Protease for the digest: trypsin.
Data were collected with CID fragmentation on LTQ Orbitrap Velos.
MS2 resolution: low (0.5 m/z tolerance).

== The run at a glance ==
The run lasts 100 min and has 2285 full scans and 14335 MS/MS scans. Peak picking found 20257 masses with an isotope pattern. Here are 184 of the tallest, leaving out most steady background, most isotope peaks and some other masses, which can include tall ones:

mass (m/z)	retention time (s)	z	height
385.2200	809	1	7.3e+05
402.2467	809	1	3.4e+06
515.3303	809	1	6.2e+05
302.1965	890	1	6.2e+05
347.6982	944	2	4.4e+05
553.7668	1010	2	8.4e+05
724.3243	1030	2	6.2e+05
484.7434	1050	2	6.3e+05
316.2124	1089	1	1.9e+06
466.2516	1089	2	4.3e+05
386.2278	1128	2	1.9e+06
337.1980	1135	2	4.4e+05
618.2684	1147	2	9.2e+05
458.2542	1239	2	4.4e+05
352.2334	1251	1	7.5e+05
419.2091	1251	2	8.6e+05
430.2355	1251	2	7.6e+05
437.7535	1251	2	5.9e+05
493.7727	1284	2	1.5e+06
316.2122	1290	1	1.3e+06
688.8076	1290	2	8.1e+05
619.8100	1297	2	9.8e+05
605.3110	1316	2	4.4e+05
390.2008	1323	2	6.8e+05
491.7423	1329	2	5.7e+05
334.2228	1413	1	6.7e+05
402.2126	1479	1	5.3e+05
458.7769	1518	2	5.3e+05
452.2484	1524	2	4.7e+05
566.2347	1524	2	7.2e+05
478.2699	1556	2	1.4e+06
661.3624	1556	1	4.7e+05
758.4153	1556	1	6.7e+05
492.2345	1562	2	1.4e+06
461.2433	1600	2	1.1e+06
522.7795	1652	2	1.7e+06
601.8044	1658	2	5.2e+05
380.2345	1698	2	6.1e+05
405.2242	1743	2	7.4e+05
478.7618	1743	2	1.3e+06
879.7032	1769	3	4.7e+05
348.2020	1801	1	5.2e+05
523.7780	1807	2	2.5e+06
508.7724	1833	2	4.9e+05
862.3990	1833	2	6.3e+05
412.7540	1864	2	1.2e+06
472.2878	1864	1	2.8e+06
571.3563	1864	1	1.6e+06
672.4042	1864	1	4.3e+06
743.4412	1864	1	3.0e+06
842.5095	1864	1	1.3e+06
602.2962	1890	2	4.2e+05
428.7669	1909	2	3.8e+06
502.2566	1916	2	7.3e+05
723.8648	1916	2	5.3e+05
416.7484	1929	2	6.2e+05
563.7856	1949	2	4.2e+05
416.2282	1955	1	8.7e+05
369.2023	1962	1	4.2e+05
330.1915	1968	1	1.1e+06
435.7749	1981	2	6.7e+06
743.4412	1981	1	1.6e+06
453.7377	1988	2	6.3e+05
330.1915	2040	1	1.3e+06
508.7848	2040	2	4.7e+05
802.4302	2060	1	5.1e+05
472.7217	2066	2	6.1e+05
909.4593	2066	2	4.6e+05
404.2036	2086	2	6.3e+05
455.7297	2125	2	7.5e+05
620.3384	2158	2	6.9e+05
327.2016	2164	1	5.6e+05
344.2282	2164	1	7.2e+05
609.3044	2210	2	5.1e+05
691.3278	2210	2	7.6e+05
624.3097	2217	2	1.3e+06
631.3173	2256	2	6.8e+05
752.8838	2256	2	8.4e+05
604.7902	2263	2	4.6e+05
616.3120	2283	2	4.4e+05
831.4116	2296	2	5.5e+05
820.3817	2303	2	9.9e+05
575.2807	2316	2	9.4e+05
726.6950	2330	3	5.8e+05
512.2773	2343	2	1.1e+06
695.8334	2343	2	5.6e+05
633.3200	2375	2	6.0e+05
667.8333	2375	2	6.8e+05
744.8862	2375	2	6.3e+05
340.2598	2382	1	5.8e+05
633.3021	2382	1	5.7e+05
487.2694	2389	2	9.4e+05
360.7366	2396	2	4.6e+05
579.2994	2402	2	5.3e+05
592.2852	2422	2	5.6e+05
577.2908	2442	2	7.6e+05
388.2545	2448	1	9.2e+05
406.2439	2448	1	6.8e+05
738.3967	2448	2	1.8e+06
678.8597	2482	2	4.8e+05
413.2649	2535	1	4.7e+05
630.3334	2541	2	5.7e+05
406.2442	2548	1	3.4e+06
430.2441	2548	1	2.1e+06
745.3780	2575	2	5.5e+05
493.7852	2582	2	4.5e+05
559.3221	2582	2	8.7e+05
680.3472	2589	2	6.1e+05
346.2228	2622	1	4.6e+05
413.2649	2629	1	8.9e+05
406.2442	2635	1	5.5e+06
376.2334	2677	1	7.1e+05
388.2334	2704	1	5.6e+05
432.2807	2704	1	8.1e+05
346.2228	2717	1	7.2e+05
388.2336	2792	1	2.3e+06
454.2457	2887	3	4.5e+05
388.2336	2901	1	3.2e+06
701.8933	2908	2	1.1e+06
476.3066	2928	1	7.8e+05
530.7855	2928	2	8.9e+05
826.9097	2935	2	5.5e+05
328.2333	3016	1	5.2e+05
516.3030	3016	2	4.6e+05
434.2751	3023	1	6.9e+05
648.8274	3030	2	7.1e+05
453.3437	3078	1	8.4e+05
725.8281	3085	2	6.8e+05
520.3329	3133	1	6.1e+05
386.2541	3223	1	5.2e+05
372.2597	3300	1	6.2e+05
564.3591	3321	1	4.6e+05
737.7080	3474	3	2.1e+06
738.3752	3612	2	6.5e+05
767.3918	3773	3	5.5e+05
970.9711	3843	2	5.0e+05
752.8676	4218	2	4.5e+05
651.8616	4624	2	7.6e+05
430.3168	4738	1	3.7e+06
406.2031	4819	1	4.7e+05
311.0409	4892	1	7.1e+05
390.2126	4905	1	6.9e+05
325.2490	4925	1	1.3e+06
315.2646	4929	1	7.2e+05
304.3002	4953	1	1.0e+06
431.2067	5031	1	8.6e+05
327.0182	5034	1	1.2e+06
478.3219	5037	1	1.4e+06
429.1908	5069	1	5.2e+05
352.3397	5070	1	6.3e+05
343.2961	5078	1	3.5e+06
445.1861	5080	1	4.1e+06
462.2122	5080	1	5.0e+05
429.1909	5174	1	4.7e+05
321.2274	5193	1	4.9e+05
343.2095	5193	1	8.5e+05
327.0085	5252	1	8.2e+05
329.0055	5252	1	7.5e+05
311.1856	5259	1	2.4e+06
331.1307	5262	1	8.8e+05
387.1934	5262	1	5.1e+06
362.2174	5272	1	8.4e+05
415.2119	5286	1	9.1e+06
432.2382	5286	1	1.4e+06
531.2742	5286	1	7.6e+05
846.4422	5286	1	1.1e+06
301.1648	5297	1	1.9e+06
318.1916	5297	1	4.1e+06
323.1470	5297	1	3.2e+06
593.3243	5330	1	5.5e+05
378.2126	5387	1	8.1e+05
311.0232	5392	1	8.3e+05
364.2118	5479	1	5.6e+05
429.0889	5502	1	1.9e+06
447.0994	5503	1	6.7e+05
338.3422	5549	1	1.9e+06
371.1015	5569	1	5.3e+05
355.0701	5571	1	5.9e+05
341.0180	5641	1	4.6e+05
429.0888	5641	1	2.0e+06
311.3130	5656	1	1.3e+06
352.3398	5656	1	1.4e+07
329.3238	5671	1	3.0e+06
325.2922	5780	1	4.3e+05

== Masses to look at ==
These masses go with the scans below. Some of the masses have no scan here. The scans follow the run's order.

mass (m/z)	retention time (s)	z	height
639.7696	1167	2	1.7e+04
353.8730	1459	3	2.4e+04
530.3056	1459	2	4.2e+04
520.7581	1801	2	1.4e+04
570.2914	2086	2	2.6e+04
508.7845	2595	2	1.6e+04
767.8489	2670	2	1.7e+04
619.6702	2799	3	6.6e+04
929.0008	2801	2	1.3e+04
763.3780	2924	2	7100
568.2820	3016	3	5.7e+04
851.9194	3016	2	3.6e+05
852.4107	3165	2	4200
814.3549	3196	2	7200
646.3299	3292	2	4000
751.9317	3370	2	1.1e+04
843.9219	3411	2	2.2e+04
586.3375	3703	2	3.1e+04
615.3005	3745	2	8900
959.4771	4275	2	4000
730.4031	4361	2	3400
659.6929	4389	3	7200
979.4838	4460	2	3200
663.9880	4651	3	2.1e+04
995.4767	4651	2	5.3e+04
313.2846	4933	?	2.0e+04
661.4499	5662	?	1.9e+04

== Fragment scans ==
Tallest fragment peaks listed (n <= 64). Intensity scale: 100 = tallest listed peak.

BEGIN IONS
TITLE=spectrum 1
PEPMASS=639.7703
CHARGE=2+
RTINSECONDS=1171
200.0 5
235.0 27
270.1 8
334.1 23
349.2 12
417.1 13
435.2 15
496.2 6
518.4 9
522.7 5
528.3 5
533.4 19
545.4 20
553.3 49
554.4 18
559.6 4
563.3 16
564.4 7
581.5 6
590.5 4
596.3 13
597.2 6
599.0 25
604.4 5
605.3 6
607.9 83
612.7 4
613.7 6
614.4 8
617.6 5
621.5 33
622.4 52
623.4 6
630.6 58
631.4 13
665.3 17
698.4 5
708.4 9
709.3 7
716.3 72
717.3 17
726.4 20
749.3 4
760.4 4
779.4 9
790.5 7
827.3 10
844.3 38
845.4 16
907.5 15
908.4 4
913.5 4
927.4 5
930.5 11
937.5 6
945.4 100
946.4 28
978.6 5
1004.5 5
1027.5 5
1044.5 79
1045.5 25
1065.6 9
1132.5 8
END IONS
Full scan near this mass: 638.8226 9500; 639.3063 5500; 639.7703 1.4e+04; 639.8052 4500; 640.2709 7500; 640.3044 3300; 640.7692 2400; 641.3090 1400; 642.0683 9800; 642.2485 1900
Marked peaks:
349.2 y3 +SDK
496.2 y4 +M[+15.9949]
553.3 y5 +G
716.3 y6 +Y
844.3 y7 +Q
945.4 y8 +T
1044.5 y9 +V
522.7 y9^2
596.3 y10^2 +M[+15.9949]
235.0 b2 +SM[+15.9949]
334.1 b3 +V
435.2 b4 +T
563.3 b5 +Q
726.4 b6 +Y
930.5 b8 +GM[+15.9949]
1132.5 b10 +SD
827.3 y7-17
927.4 y8-18
1027.5 y9-17
417.1 b4-18
708.4 b6-18
913.5 b8-17
630.6 parent-18^2
554.4 y5 isotope
564.4 b5 isotope
717.3 y6 isotope
845.4 y7 isotope
946.4 y8 isotope
1045.5 y9 isotope
Rank 1: SM[+15.9949]VTQYGM[+15.9949]SDK (prob. 0.99)

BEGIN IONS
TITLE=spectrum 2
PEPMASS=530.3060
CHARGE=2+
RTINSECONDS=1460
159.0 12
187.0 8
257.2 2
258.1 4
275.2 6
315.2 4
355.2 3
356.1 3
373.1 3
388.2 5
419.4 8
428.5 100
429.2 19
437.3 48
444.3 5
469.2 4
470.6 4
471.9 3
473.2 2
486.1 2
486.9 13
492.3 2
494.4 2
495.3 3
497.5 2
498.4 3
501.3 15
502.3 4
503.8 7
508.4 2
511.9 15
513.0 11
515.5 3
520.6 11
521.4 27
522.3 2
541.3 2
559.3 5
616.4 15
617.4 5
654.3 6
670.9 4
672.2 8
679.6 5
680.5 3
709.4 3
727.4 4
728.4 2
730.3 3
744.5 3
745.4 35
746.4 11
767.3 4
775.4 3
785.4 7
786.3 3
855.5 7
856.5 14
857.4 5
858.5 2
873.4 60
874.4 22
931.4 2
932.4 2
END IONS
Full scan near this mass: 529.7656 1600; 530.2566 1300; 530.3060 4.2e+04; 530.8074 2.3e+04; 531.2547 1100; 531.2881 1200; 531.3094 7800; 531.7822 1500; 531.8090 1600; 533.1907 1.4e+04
Marked peaks:
275.2 y2 +KK
388.2 y3 +I
501.3 y4 +I
616.4 y5 +D
745.4 y6 +E
373.1 y6^2
873.4 y7 +Q
437.3 y7^2
486.9 y8^2 +V
187.0 b2 +SV
315.2 b3 +Q
559.3 b5 +ED
672.2 b6 +I
785.4 b7 +I
257.2 y2-18
258.1 y2-17
727.4 y6-18
855.5 y7-18
856.5 y7-17
428.5 y7-18^2
541.3 b5-18
654.3 b6-18
767.3 b7-18
159.0 a2
521.4 parent-18^2
502.3 y4 isotope
617.4 y5 isotope
746.4 y6 isotope
786.3 b7 isotope
857.4 y7-17 isotope
874.4 y7 isotope
Rank 1: SVQEDIIKK (prob. 0.99)

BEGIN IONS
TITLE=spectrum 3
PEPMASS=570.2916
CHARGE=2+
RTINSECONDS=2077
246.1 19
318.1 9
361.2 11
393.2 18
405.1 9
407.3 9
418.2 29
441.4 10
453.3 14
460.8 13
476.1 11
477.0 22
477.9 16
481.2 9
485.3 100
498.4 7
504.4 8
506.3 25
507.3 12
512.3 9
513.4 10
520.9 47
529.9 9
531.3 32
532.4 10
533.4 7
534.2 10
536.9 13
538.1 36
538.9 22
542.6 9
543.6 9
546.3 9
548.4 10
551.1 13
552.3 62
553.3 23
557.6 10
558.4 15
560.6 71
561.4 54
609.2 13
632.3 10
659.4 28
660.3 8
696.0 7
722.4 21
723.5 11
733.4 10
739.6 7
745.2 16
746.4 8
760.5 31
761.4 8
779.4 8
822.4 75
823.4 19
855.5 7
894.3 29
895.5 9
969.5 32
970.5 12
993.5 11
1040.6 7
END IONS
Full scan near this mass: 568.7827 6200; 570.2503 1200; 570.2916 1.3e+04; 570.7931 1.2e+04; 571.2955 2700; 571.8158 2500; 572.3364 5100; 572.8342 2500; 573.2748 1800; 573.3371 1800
Marked peaks:
246.1 y2 +VK
361.2 y3 +D
418.2 y4 +G
531.3 y5 +L
659.4 y6 +Q
822.4 y7 +Y
969.5 y8 +M[+15.9949]
485.3 y8^2
1040.6 y9 +A
520.9 y9^2
318.1 b3 +VAM[+15.9949]
481.2 b4 +Y
609.2 b5 +Q
722.4 b6 +L
779.4 b7 +G
894.3 b8 +D
993.5 b9 +V
532.4 y5 isotope
660.3 y6 isotope
723.5 b6 isotope
823.4 y7 isotope
895.5 b8 isotope
970.5 y8 isotope
Rank 1: VAM[+15.9949]YQLGDVK (prob. 0.99)

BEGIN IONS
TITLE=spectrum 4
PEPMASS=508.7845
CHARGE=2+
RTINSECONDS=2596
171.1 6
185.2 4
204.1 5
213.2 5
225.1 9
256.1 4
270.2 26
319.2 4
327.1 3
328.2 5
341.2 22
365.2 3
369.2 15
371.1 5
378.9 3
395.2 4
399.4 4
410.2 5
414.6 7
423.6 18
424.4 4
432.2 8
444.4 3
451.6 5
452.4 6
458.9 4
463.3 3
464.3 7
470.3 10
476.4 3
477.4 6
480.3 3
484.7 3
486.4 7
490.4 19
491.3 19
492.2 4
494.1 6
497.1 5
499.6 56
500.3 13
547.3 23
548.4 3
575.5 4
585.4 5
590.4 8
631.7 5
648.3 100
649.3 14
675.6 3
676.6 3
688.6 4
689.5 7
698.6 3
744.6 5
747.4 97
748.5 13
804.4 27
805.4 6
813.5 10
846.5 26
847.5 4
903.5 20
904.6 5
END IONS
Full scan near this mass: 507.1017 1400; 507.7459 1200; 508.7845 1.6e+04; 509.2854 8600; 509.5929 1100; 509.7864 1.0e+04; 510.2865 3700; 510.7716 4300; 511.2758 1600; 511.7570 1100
Marked peaks:
204.1 y2 +GK
319.2 y3 +D
432.2 y4 +L
547.3 y5 +D
648.3 y6 +T
747.4 y7 +V
846.5 y8 +V
423.6 y8^2
903.5 y9 +G
171.1 b2 +LG
270.2 b3 +V
369.2 b4 +V
470.3 b5 +T
585.4 b6 +D
698.6 b7 +L
813.5 b8 +D
341.2 a4
499.6 parent-18^2
548.4 y5 isotope
649.3 y6 isotope
748.5 y7 isotope
847.5 y8 isotope
904.6 y9 isotope
Rank 1: LGVVTDLDGK (prob. 0.99)

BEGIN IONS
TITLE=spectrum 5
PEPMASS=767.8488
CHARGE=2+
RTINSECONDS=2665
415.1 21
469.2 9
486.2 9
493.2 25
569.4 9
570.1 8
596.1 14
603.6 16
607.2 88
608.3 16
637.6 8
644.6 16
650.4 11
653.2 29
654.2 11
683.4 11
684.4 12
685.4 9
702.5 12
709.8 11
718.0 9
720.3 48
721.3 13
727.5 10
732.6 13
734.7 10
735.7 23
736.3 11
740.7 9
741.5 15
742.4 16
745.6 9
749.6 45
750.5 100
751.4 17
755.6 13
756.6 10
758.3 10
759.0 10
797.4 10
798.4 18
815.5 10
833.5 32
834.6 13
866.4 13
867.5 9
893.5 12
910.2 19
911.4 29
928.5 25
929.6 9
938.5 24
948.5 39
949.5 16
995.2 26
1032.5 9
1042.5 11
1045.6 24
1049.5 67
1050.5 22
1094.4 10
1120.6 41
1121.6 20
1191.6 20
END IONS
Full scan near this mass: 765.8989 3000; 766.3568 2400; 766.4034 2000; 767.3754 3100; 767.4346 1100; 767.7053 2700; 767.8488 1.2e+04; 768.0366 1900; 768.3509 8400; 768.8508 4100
Marked peaks:
493.2 y4
607.2 y5 +N
720.3 y6 +L
833.5 y7 +L
948.5 y8 +D
1049.5 y9 +T
1120.6 y10 +A
1191.6 y11 +A
415.1 b4
486.2 b5 +A
928.5 b9
1042.5 b10 +N
1032.5 y9-17
469.2 b5-17
570.1 b6-17
797.4 b8-18
798.4 b8-17
911.4 b9-17
759.0 parent-18^2
608.3 y5 isotope
721.3 y6 isotope
834.6 y7 isotope
929.6 b9 isotope
949.5 y8 isotope
1050.5 y9 isotope
1121.6 y10 isotope
Rank 1: NDNAATDLLNNM[+15.9949]GR (prob. 0.99)

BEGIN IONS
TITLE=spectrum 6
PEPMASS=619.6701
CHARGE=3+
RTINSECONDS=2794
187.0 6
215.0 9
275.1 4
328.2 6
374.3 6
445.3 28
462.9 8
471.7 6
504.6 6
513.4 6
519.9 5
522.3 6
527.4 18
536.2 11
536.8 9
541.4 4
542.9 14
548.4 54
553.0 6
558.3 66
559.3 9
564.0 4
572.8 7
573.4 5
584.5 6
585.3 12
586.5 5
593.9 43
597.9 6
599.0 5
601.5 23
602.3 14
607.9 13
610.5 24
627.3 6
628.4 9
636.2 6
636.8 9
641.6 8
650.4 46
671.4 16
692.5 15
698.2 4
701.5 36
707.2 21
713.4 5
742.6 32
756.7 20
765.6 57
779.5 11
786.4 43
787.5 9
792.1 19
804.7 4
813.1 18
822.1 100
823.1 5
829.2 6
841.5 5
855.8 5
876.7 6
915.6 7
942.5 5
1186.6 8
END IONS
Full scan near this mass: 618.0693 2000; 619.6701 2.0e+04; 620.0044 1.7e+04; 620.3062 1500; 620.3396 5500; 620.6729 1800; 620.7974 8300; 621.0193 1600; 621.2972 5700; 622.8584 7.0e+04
Marked peaks:
275.1 y2 +QK
374.3 y3 +V
445.3 y4 +A
558.3 y5 +I
671.4 y6 +I
786.4 y7 +D
915.6 y8 +E
572.8 y10^2 +KT
636.8 y11^2 +Q
701.5 y12^2 +E
765.6 y13^2 +Q
822.1 y14^2 +L
548.4 y14^3
215.0 b2 +DV
328.2 b3 +L
585.3 b5 +QE
713.4 b6 +Q
841.5 b7 +K
942.5 b8 +T
471.7 b8^2
536.2 b9^2 +E
1186.6 b10 +D
593.9 b10^2
650.4 b11^2 +I
707.2 b12^2 +I
742.6 b13^2 +A
792.1 b14^2 +V
541.4 y5-17
692.5 y12-18^2
813.1 y14-18^2
462.9 b8-18^2
527.4 b9-18^2
641.6 b11-18^2
187.0 a2
628.4 y11-17^2 or y11-18^2
559.3 y5 isotope
586.5 b5 isotope
787.5 y7 isotope
Rank 1: DVLQEQKTEDIIAVQK (prob. 0.99)

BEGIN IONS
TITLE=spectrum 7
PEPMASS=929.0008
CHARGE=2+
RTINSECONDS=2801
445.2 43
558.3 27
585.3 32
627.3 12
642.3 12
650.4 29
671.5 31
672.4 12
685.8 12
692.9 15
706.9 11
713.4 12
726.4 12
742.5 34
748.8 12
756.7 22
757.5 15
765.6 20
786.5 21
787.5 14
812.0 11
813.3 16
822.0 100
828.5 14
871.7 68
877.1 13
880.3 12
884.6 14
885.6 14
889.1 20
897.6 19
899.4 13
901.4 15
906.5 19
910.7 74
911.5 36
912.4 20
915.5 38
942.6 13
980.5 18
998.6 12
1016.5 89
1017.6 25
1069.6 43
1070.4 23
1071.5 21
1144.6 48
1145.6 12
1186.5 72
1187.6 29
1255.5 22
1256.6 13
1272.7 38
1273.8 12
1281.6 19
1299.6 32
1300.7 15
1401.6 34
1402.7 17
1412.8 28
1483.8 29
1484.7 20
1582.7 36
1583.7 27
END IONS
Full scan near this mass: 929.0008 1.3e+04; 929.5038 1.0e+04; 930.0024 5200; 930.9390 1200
The same neutral mass as scan 6, at another charge and at about the same time. The peaks in common include that scan's b13^2, y4, y5, y6, y7, y8, y13^2 and y14^2.
Marked peaks:
445.2 y4
558.3 y5 +I
671.5 y6 +I
786.5 y7 +D
915.5 y8 +E
1016.5 y9 +T
1144.6 y10 +K
1272.7 y11 +Q
1401.6 y12 +E
765.6 y13^2 +Q
822.0 y14^2 +L
871.7 y15^2 +V
585.3 b5
713.4 b6 +Q
942.6 b8 +KT
1186.5 b10 +ED
1299.6 b11 +I
650.4 b11^2
1412.8 b12 +I
706.9 b12^2
1483.8 b13 +A
742.5 b13^2
1582.7 b14 +V
1281.6 b11-18
672.4 y6 isotope
787.5 y7 isotope
1017.6 y9 isotope
1145.6 y10 isotope
1187.6 b10 isotope
1273.8 y11 isotope
1300.7 b11 isotope
1402.7 y12 isotope
1484.7 b13 isotope
1583.7 b14 isotope
Rank 1: DVLQEQKTEDIIAVQK (prob. 0.99)

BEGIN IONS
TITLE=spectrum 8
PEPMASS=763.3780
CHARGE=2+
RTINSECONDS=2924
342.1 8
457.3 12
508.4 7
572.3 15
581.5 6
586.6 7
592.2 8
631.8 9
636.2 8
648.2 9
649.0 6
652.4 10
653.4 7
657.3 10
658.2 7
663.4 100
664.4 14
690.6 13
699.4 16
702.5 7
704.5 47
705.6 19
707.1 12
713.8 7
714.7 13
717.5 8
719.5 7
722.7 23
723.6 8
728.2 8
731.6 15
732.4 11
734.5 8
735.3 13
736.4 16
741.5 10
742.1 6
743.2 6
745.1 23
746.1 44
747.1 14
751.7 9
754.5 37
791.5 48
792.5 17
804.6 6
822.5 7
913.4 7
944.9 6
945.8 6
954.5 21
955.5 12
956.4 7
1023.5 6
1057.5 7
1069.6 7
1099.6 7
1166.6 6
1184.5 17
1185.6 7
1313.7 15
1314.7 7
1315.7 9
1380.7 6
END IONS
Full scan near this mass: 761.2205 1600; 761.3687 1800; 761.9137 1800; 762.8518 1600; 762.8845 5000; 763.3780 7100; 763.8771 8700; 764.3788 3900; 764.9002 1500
Marked peaks:
508.4 y4
704.5 y6 +PV
791.5 y7 +S
954.5 y8 +Y
1069.6 y9 +D
1184.5 y10 +D
1313.7 y11 +E
657.3 y11^2
707.1 y12^2 +V
342.1 b3 +LVE
457.3 b4 +D
572.3 b5 +D
735.3 b6 +Y
822.5 b7 +S
1166.6 y10-18
717.5 b6-18
754.5 parent-18^2
705.6 y6 isotope
792.5 y7 isotope
955.5 y8 isotope
1185.6 y10 isotope
1314.7 y11 isotope
Rank 1: LVEDDYSPVM[+15.9949]ITK (prob. 0.99)

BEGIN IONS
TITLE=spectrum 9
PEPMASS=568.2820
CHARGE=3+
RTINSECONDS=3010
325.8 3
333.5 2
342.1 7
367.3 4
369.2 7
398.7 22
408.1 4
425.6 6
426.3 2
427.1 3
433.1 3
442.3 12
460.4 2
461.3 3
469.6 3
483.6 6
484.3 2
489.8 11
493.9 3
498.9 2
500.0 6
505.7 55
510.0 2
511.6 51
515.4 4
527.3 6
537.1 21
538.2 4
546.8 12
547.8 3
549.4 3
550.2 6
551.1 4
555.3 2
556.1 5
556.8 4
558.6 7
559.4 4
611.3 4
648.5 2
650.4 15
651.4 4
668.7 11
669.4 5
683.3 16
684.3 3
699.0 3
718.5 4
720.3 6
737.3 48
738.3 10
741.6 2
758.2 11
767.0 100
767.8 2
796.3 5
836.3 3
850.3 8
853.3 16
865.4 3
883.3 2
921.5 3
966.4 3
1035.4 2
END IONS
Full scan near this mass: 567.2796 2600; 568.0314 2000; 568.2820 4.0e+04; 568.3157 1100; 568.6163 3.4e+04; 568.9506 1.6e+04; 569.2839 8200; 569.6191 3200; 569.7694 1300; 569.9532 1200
Marked peaks:
408.1 y3 +M[+15.9949]NK
537.1 y4 +E
650.4 y5 +L
737.3 y6 +S
850.3 y7 +L
425.6 y7^2
489.8 y8^2 +Q
546.8 y9^2 +N
668.7 y11^2 +DE
767.0 y13^2 +PV
367.3 b4
853.3 b8
427.1 b8^2
966.4 b9 +L
1035.4 b10-18
538.2 y4 isotope
651.4 y5 isotope
738.3 y6 isotope
Rank 1: GLPVDENQLSLEM[+15.9949]NK (prob. 0.99)

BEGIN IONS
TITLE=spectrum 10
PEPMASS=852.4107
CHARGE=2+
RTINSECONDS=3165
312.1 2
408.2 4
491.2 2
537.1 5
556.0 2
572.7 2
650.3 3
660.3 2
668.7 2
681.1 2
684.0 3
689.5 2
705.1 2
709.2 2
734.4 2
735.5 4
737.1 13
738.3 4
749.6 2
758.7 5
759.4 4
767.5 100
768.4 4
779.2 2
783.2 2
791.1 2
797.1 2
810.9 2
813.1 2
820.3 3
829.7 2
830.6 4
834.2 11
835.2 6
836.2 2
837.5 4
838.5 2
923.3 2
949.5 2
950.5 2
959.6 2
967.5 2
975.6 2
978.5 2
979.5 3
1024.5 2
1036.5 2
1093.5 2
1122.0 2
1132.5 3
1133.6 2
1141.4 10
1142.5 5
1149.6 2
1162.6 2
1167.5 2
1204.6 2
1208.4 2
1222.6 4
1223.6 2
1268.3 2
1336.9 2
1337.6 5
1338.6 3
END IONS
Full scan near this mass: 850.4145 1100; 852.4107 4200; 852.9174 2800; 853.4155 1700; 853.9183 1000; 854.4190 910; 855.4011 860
Relative to scan 9, this peptide measures about 0.98 Da heavier. The peaks in common include scan 9's y3, y4, y5, y6 and y13^2.
Marked peaks:
408.2 y3 +M[+15.9949]NK
537.1 y4 +E
650.3 y5 +L
737.1 y6 +S
1222.6 y10
1337.6 y11 +D
767.5 y13^2 +PV
967.5 b9
1167.5 b11 +SL
1149.6 b11-18
738.3 y6 isotope
1223.6 y10 isotope
1338.6 y11 isotope
Rank 1: GLPVDEN[+0.9840]QLSLEM[+15.9949]NK (prob. 0.80) or GLPVDENQ[+0.9840]LSLEM[+15.9949]NK (prob. 0.20)
Too few site-determining ions to place the modification firmly.

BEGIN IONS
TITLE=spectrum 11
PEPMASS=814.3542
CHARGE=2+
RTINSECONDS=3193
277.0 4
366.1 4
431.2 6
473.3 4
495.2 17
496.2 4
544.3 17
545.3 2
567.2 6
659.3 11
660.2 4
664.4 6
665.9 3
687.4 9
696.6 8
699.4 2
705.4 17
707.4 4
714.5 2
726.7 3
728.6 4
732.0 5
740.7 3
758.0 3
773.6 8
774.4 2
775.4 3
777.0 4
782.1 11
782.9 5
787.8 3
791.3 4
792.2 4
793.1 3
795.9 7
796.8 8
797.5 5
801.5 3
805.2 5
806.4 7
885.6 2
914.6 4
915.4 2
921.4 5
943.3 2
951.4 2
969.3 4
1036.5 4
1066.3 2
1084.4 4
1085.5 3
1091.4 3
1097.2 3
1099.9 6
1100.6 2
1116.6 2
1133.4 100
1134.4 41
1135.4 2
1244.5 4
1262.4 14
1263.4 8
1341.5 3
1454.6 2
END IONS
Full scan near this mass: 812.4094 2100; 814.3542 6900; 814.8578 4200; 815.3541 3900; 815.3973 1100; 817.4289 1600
Marked peaks:
473.3 y4
544.3 y5 +A
659.3 y6 +D
806.4 y7 +F
921.4 y8 +D
1036.5 y9 +D
1133.4 y10 +P
567.2 y10^2
1262.4 y11 +E
705.4 y12^2 +M[+15.9949]
366.1 b3 +FAM[+15.9949]
495.2 b4 +E
969.3 b8
1084.4 b9 +D
1244.5 y11-18
951.4 b8-18
1066.3 b9-18
496.2 b4 isotope
545.3 y5 isotope
660.2 y6 isotope
1085.5 b9 isotope
1134.4 y10 isotope
1263.4 y11 isotope
Rank 1: FAM[+15.9949]EPDDFDANALR (prob. 0.99)

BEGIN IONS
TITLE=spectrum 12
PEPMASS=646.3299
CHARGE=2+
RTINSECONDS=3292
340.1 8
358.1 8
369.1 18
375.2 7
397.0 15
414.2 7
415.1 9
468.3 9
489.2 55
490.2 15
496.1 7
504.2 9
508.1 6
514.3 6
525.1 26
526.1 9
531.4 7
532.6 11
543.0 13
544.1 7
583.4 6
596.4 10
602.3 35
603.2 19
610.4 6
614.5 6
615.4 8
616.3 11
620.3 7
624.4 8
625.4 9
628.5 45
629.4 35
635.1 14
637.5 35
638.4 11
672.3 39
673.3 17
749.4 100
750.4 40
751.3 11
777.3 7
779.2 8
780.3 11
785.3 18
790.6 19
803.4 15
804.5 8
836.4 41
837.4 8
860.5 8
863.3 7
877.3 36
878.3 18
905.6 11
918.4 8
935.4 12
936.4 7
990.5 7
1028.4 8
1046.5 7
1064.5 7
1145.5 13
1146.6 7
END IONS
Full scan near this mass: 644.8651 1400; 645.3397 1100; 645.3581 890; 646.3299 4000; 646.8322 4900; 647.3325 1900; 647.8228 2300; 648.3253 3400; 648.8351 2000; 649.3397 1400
Marked peaks:
375.2 y3 +EVK
489.2 y4 +N
602.3 y5 +I
749.4 y6 +F
877.3 y7 +Q
990.5 y8 +L
415.1 b4
803.4 b7 +QFI
1046.5 b9 +NE
1145.5 b10 +V
358.1 y3-17
860.5 y7-17
525.1 b5-18
785.3 b7-18
1028.4 b9-18
637.5 parent-18^2
490.2 y4 isotope
750.4 y6 isotope
804.5 b7 isotope
878.3 y7 isotope
1146.6 b10 isotope
Rank 1: EGDLQFINEVK (prob. 0.99)

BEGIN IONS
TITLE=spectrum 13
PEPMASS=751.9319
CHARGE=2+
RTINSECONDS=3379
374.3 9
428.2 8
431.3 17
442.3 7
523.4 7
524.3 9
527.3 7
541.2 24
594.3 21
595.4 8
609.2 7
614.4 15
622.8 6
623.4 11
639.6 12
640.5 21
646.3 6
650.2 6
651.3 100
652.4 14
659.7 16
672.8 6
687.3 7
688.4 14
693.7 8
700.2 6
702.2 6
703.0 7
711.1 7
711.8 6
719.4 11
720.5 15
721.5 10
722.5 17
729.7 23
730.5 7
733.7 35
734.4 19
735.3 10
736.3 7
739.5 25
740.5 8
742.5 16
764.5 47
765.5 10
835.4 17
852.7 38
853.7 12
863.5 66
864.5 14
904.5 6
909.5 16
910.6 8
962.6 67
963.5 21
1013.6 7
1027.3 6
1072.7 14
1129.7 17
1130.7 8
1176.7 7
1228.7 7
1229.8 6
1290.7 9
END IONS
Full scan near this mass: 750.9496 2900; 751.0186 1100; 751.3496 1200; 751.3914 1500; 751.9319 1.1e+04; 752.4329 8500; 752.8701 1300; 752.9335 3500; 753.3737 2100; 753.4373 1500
Marked peaks:
374.3 y3 +VQK
431.3 y4 +G
594.3 y5 +Y
651.3 y6 +G
764.5 y7 +I
863.5 y8 +V
962.6 y9 +V
1176.7 y11 +DV
1290.7 y12 +N
442.3 b4
541.2 b5 +V
640.5 b6 +V
739.5 b7 +V
852.7 b8 +I
909.5 b9 +G
1072.7 b10 +Y
1129.7 b11 +G
1228.7 b12 +V
523.4 b5-18
524.3 b5-17
623.4 b6-17
722.5 b7-17
835.4 b8-17
595.4 y5 isotope
652.4 y6 isotope
740.5 b7 isotope
765.5 y7 isotope
853.7 b8 isotope
864.5 y8 isotope
910.6 b9 isotope
963.5 y9 isotope
1130.7 b11 isotope
1229.8 b12 isotope
Rank 1: VLNDVVVIGYGVQK (prob. 0.99)

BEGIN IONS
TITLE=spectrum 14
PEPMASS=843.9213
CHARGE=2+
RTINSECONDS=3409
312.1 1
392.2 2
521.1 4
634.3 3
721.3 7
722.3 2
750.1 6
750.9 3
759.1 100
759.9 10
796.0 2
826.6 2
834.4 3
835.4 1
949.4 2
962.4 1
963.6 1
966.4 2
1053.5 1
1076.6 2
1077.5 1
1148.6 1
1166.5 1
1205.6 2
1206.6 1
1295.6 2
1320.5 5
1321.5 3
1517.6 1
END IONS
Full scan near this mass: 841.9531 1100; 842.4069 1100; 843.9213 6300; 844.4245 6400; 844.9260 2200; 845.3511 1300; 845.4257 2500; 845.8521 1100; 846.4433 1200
Compared with scan 9, this peptide measures about 16.00 Da lighter. Recurring here: that scan's b9. Shifted by that mass: scan 9's y3 to 392.2, y4 to 521.1, y5 to 634.3, y6 to 721.3, y7 to 834.4.
Marked peaks:
392.2 y3 +MNK
521.1 y4 +E
634.3 y5 +L
721.3 y6 +S
834.4 y7 +L
1076.6 y9 +NQ
1205.6 y10 +E
1320.5 y11 +D
759.1 y13^2 +PV
966.4 b9
1053.5 b10 +S
1166.5 b11 +L
1295.6 b12 +E
949.4 b9-17
1148.6 b11-18
722.3 y6 isotope
1077.5 y9 isotope
1206.6 y10 isotope
1321.5 y11 isotope
Rank 1: GLPVDENQLSLEMNK (prob. 0.99)

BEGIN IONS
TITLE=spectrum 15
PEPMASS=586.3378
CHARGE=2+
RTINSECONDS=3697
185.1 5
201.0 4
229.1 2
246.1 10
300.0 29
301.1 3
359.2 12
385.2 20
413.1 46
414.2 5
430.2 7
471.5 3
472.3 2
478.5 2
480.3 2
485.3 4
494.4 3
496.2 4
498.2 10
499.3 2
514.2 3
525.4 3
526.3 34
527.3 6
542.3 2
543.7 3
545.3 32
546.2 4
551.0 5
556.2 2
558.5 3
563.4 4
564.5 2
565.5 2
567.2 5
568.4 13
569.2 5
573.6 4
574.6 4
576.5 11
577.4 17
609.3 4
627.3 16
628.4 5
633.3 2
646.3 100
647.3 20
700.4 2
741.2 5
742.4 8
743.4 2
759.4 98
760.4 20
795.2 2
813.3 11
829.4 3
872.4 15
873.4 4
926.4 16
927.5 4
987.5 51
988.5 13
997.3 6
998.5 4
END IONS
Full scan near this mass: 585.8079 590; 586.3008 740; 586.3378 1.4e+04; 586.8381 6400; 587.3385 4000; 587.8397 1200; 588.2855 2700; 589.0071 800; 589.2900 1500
Marked peaks:
246.1 y2 +AR
359.2 y3 +I
430.2 y4 +A
545.3 y5 +D
646.3 y6 +T
759.4 y7 +I
872.4 y8 +I
987.5 y9 +D
185.1 b2 +AI
300.0 b3 +D
413.1 b4 +I
526.3 b5 +I
627.3 b6 +T
813.3 b8 +DA
926.4 b9 +I
229.1 y2-17
609.3 b6-18
385.2 a4
498.2 a5
577.4 parent-18^2
414.2 b4 isotope
546.2 y5 isotope
628.4 b6 isotope
647.3 y6 isotope
760.4 y7 isotope
873.4 y8 isotope
927.5 b9 isotope
988.5 y9 isotope
Rank 1: AIDIITDAIAR (prob. 0.99)

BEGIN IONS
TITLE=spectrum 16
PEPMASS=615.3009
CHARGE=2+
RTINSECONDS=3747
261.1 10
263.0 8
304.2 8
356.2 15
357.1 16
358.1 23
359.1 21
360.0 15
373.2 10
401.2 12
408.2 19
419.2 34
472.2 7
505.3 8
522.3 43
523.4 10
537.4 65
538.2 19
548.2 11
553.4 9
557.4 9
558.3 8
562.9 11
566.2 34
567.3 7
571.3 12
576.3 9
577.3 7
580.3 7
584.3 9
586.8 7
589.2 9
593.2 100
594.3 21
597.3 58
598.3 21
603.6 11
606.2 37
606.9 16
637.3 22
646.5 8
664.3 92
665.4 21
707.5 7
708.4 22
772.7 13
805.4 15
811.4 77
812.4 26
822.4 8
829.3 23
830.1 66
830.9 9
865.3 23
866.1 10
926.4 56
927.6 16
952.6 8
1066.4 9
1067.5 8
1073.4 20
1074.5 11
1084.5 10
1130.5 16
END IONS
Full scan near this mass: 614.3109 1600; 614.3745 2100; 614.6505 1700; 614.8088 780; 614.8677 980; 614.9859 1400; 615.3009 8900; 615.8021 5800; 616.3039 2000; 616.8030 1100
Marked peaks:
261.1 y2 +NK
408.2 y3 +F
522.3 y4 +N
593.2 y5 +A
664.3 y6 +A
811.4 y7 +F
926.4 y8 +D
1073.4 y9 +F
537.4 y9^2
1130.5 y10 +G
304.2 b3 +VGF
419.2 b4 +D
637.3 b6 +FA
708.4 b7 +A
822.4 b8 +N
505.3 y4-17
576.3 y5-17
401.2 b4-18
805.4 b8-17
1066.4 b10-17
566.2 b5 or y10^2
606.2 parent-18^2
523.4 y4 isotope
594.3 y5 isotope
665.4 y6 isotope
812.4 y7 isotope
927.6 y8 isotope
1074.5 y9 isotope
Rank 1: VGFDFAANFNK (prob. 0.99)

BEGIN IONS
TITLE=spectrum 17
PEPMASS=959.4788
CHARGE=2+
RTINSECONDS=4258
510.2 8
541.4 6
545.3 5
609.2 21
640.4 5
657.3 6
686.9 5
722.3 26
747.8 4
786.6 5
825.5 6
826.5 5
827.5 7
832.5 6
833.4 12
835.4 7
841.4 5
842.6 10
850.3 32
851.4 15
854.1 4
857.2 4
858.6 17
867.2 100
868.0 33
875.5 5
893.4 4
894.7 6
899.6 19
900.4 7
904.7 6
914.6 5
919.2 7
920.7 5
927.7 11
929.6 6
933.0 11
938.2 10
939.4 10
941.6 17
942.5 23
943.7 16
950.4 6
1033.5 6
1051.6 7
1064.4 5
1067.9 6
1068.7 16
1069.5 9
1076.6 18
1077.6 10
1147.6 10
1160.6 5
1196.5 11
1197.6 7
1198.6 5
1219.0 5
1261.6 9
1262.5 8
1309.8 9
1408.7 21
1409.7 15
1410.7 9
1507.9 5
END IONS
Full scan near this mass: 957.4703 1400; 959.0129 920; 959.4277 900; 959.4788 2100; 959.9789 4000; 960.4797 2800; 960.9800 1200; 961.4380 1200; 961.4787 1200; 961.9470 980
Marked peaks:
609.2 y5
722.3 y6 +I
850.3 y7 +Q
1076.6 y9 +LL
1147.6 y10 +A
1261.6 y11 +N
1408.7 y12 +F
1507.9 y13 +V
867.2 y15^2 +PQ
510.2 b5
657.3 b6 +F
1068.7 b10
1196.5 b11 +Q
1309.8 b12 +I
833.4 y7-17
640.4 b6-17
825.5 b8-17
1051.6 b10-17
851.4 y7 isotope
1077.6 y9 isotope
1197.6 b11 isotope
1262.5 y11 isotope
1409.7 y12 isotope
Rank 1: ANPQVFNALLQIM[+15.9949]DDGR (prob. 0.99)

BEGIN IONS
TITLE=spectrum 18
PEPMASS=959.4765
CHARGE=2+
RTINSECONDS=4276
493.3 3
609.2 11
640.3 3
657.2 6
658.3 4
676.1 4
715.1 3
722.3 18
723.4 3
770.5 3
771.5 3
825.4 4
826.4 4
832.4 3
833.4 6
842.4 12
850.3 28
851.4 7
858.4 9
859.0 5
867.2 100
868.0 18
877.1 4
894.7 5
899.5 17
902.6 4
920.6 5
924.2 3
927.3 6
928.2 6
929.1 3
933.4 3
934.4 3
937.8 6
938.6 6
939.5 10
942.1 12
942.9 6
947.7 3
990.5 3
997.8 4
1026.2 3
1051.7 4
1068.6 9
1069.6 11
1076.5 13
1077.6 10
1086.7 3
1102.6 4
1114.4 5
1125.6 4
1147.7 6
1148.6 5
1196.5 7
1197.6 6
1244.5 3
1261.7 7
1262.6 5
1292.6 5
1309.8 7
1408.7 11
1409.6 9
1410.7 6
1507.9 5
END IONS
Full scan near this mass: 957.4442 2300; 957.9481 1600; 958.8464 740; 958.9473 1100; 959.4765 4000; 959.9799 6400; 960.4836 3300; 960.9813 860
The same precursor as scan 17 and at about the same time. Shared peaks include that scan's y5, y6, y7, y9, y10, y11, y12 and y15^2.
Marked peaks:
609.2 y5
722.3 y6 +I
850.3 y7 +Q
1076.5 y9 +LL
1147.7 y10 +A
1261.7 y11 +N
1408.7 y12 +F
867.2 y15^2 +PQV
657.2 b6
771.5 b7 +N
842.4 b8 +A
1068.6 b10 +LL
1309.8 b12 +QI
832.4 y7-18
1244.5 y11-17
493.3 b5-17
640.3 b6-17
825.4 b8-17
1292.6 b12-17
723.4 y6 isotope
851.4 y7 isotope
1077.6 y9 isotope
1148.6 y10 isotope
1262.6 y11 isotope
1409.6 y12 isotope
Rank 1: ANPQVFNALLQIM[+15.9949]DDGR (prob. 0.99)

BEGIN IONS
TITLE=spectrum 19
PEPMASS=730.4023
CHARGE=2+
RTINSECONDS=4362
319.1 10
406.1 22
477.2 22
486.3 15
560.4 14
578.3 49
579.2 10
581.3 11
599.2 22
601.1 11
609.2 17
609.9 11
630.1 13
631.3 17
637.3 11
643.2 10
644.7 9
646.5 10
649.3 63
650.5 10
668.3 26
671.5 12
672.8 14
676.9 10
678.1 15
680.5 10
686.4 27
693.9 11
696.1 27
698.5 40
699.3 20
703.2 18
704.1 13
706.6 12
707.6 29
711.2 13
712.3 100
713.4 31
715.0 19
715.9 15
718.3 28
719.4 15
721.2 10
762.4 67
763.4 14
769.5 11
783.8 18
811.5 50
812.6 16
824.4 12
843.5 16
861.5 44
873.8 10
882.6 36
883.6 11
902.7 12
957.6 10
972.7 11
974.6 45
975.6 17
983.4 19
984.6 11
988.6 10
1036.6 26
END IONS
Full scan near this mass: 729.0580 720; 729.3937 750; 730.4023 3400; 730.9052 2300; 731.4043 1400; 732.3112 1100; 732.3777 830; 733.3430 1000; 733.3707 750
Marked peaks:
319.1 y3 +DGK
406.1 y4 +S
477.2 y5 +A
578.3 y6 +T
649.3 y7 +A
762.4 y8 +L
861.5 y9 +V
974.6 y10 +L
486.3 b5
599.2 b6 +L
698.5 b7 +V
811.5 b8 +L
882.6 b9 +A
631.3 y7-18
581.3 b6-18
680.5 b7-18
1036.6 b11-18
579.2 y6 isotope
650.5 y7 isotope
699.3 b7 isotope
763.4 y8 isotope
812.6 b8 isotope
883.6 b9 isotope
975.6 y10 isotope
Rank 1: ALSDVLVLATASDGK (prob. 0.99)

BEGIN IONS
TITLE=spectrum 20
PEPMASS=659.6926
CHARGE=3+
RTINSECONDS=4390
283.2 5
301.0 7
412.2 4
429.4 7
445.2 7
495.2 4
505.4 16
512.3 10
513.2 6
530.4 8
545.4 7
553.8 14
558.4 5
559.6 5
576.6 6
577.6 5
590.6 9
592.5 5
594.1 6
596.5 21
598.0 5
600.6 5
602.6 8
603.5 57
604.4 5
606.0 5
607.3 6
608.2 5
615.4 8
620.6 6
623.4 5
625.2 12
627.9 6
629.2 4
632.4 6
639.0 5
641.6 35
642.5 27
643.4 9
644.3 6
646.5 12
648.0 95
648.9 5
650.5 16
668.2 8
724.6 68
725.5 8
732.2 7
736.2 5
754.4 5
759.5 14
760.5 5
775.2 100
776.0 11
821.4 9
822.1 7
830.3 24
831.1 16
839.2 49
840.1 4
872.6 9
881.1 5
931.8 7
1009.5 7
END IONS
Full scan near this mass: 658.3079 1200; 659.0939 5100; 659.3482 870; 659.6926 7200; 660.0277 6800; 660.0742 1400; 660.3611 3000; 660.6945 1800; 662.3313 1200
Marked peaks:
646.5 y6
759.5 y7 +L
872.6 y8 +L
505.4 y9^2 +H
603.5 y11^2 +PV
668.2 y12^2 +E
724.6 y13^2 +I
775.2 y14^2 +T
839.2 y15^2 +Q
931.8 y17^2 +GQ
429.4 b4
283.2 b3-18
412.2 b4-17
512.3 b5-18
754.4 b7-18
553.8 b10^2 or y15-18^3
760.5 y7 isotope
Rank 1: N[+0.9840]GQQTIEPVHLLSGILEK (prob. 0.80) or NGQ[+0.9840]QTIEPVHLLSGILEK (prob. 0.05) or NGQ[+0.9840]QTIEPVHLLSGIIEK (prob. 0.05)

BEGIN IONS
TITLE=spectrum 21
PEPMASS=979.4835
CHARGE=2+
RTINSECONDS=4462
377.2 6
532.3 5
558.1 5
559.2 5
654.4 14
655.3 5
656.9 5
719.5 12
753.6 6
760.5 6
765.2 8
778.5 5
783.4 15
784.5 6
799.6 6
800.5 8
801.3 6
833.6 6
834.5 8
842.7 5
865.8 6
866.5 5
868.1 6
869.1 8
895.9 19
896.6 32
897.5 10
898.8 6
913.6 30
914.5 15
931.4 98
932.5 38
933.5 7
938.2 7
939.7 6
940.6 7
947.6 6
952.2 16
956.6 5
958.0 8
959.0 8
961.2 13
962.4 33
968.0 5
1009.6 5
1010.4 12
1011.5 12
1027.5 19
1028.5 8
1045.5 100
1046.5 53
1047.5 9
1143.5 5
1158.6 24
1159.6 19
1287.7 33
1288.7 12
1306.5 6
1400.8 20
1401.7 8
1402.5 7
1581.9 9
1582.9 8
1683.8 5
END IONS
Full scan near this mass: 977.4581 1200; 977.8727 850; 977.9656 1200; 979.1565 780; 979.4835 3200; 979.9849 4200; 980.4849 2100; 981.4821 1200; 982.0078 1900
Marked peaks:
377.2 y3 +TTR
719.5 y7
834.5 y8 +D
931.4 y9 +P
1045.5 y10 +N
1158.6 y11 +I
1287.7 y12 +E
1400.8 y13 +L
558.1 b5
800.5 b7 +LE
913.6 b8 +I
1027.5 b9 +N
1581.9 b15
1683.8 y15-17
654.4 b6-17
783.4 b7-17
896.6 b8-17
1009.6 b9-18
655.3 b6-17 isotope
784.5 b7-17 isotope
897.5 b8-17 isotope
932.5 y9 isotope
1046.5 y10 isotope
1159.6 y11 isotope
1288.7 y12 isotope
1401.7 y13 isotope
1582.9 b15 isotope
Rank 1: DAANWLEINPDTGAITTR (prob. 0.90)

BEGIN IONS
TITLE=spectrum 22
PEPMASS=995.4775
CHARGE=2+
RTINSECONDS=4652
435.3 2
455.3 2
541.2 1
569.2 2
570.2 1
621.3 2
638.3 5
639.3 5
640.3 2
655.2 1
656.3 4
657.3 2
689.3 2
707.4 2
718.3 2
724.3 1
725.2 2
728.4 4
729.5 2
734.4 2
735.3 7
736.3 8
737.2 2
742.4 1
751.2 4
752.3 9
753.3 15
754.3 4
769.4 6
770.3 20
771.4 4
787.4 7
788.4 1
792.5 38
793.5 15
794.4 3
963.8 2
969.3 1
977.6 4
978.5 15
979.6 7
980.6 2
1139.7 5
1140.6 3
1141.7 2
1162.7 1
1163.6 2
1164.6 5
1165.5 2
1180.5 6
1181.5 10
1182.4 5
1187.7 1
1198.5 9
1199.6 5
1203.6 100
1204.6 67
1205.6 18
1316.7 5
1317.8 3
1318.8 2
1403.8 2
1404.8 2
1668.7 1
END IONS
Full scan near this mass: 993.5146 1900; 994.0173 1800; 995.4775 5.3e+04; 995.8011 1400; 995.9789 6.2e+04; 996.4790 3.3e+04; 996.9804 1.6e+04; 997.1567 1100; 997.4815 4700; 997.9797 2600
Marked peaks:
435.3 y3 +IFR
792.5 y6 +PM[+15.9949]I
978.5 y7 +W
1203.6 y9 +PQ
1316.7 y10 +L
1403.8 y11 +S
787.4 b7
1198.5 b10 +PQW
569.2 b5-18
656.3 b6-18
769.4 b7-18
770.3 b7-17
1180.5 b10-18
1181.5 b10-17
771.4 b7-17 isotope
788.4 b7 isotope
793.5 y6 isotope
979.6 y7 isotope
1182.4 b10-17 isotope
1199.6 b10 isotope
1204.6 y9 isotope
1317.8 y10 isotope
1404.8 y11 isotope
Rank 1: ENNDNSLPQWPM[+15.9949]IIFR (prob. 0.90)

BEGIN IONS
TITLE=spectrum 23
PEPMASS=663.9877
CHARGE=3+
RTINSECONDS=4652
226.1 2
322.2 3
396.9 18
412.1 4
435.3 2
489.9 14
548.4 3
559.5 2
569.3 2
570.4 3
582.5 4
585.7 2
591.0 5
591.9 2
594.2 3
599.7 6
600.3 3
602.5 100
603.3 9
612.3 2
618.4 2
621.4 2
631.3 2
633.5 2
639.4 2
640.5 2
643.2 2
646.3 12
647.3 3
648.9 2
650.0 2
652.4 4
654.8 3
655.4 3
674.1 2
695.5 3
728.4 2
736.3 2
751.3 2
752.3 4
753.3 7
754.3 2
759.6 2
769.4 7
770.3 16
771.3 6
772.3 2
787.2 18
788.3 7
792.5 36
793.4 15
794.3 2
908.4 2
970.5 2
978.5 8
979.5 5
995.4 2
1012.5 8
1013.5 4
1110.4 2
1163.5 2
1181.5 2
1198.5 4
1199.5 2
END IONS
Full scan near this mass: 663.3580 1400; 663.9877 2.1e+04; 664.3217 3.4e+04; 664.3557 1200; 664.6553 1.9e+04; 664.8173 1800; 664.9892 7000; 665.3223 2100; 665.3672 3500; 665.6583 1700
The same neutral mass as scan 22, at another charge and at about the same time. Shared peaks include that scan's b7, b10, y3, y6 and y7.
Marked peaks:
322.2 y2 +FR
435.3 y3 +I
548.4 y4 +I
695.5 y5 +M[+15.9949]
792.5 y6 +P
396.9 y6^2
978.5 y7 +W
489.9 y7^2
602.5 y9^2 +PQ
787.2 b7
1012.5 b9 +PQ
1198.5 b10 +W
226.1 b2-18
770.3 b7-17
995.4 b9-17
1181.5 b10-17
646.3 a6
771.3 b7-17 isotope
788.3 b7 isotope
793.4 y6 isotope
979.5 y7 isotope
1013.5 b9 isotope
1199.5 b10 isotope
Rank 1: ENNDNSLPQWPM[+15.9949]IIFR (prob. 0.99)

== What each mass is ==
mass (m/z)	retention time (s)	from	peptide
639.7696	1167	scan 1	SM[+15.9949]VTQYGM[+15.9949]SDK
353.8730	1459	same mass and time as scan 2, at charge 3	SVQEDIIKK
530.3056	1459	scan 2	SVQEDIIKK
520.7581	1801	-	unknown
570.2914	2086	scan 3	VAM[+15.9949]YQLGDVK
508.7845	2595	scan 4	LGVVTDLDGK
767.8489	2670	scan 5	NDNAATDLLNNM[+15.9949]GR
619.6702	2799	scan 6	DVLQEQKTEDIIAVQK
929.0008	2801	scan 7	DVLQEQKTEDIIAVQK
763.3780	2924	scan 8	LVEDDYSPVM[+15.9949]ITK
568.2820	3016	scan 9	GLPVDENQLSLEM[+15.9949]NK
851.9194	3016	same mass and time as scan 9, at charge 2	GLPVDENQLSLEM[+15.9949]NK
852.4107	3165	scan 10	GLPVDEN[+0.9840]QLSLEM[+15.9949]NK (site uncertain)
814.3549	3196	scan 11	FAM[+15.9949]EPDDFDANALR
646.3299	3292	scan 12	EGDLQFINEVK
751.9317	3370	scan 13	VLNDVVVIGYGVQK
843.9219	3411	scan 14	GLPVDENQLSLEMNK
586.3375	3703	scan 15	AIDIITDAIAR
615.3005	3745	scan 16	VGFDFAANFNK
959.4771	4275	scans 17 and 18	ANPQVFNALLQIM[+15.9949]DDGR
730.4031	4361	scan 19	ALSDVLVLATASDGK
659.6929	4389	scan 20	N[+0.9840]GQQTIEPVHLLSGILEK (site uncertain)
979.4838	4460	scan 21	DAANWLEINPDTGAITTR
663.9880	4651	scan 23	ENNDNSLPQWPM[+15.9949]IIFR
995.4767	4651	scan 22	ENNDNSLPQWPM[+15.9949]IIFR
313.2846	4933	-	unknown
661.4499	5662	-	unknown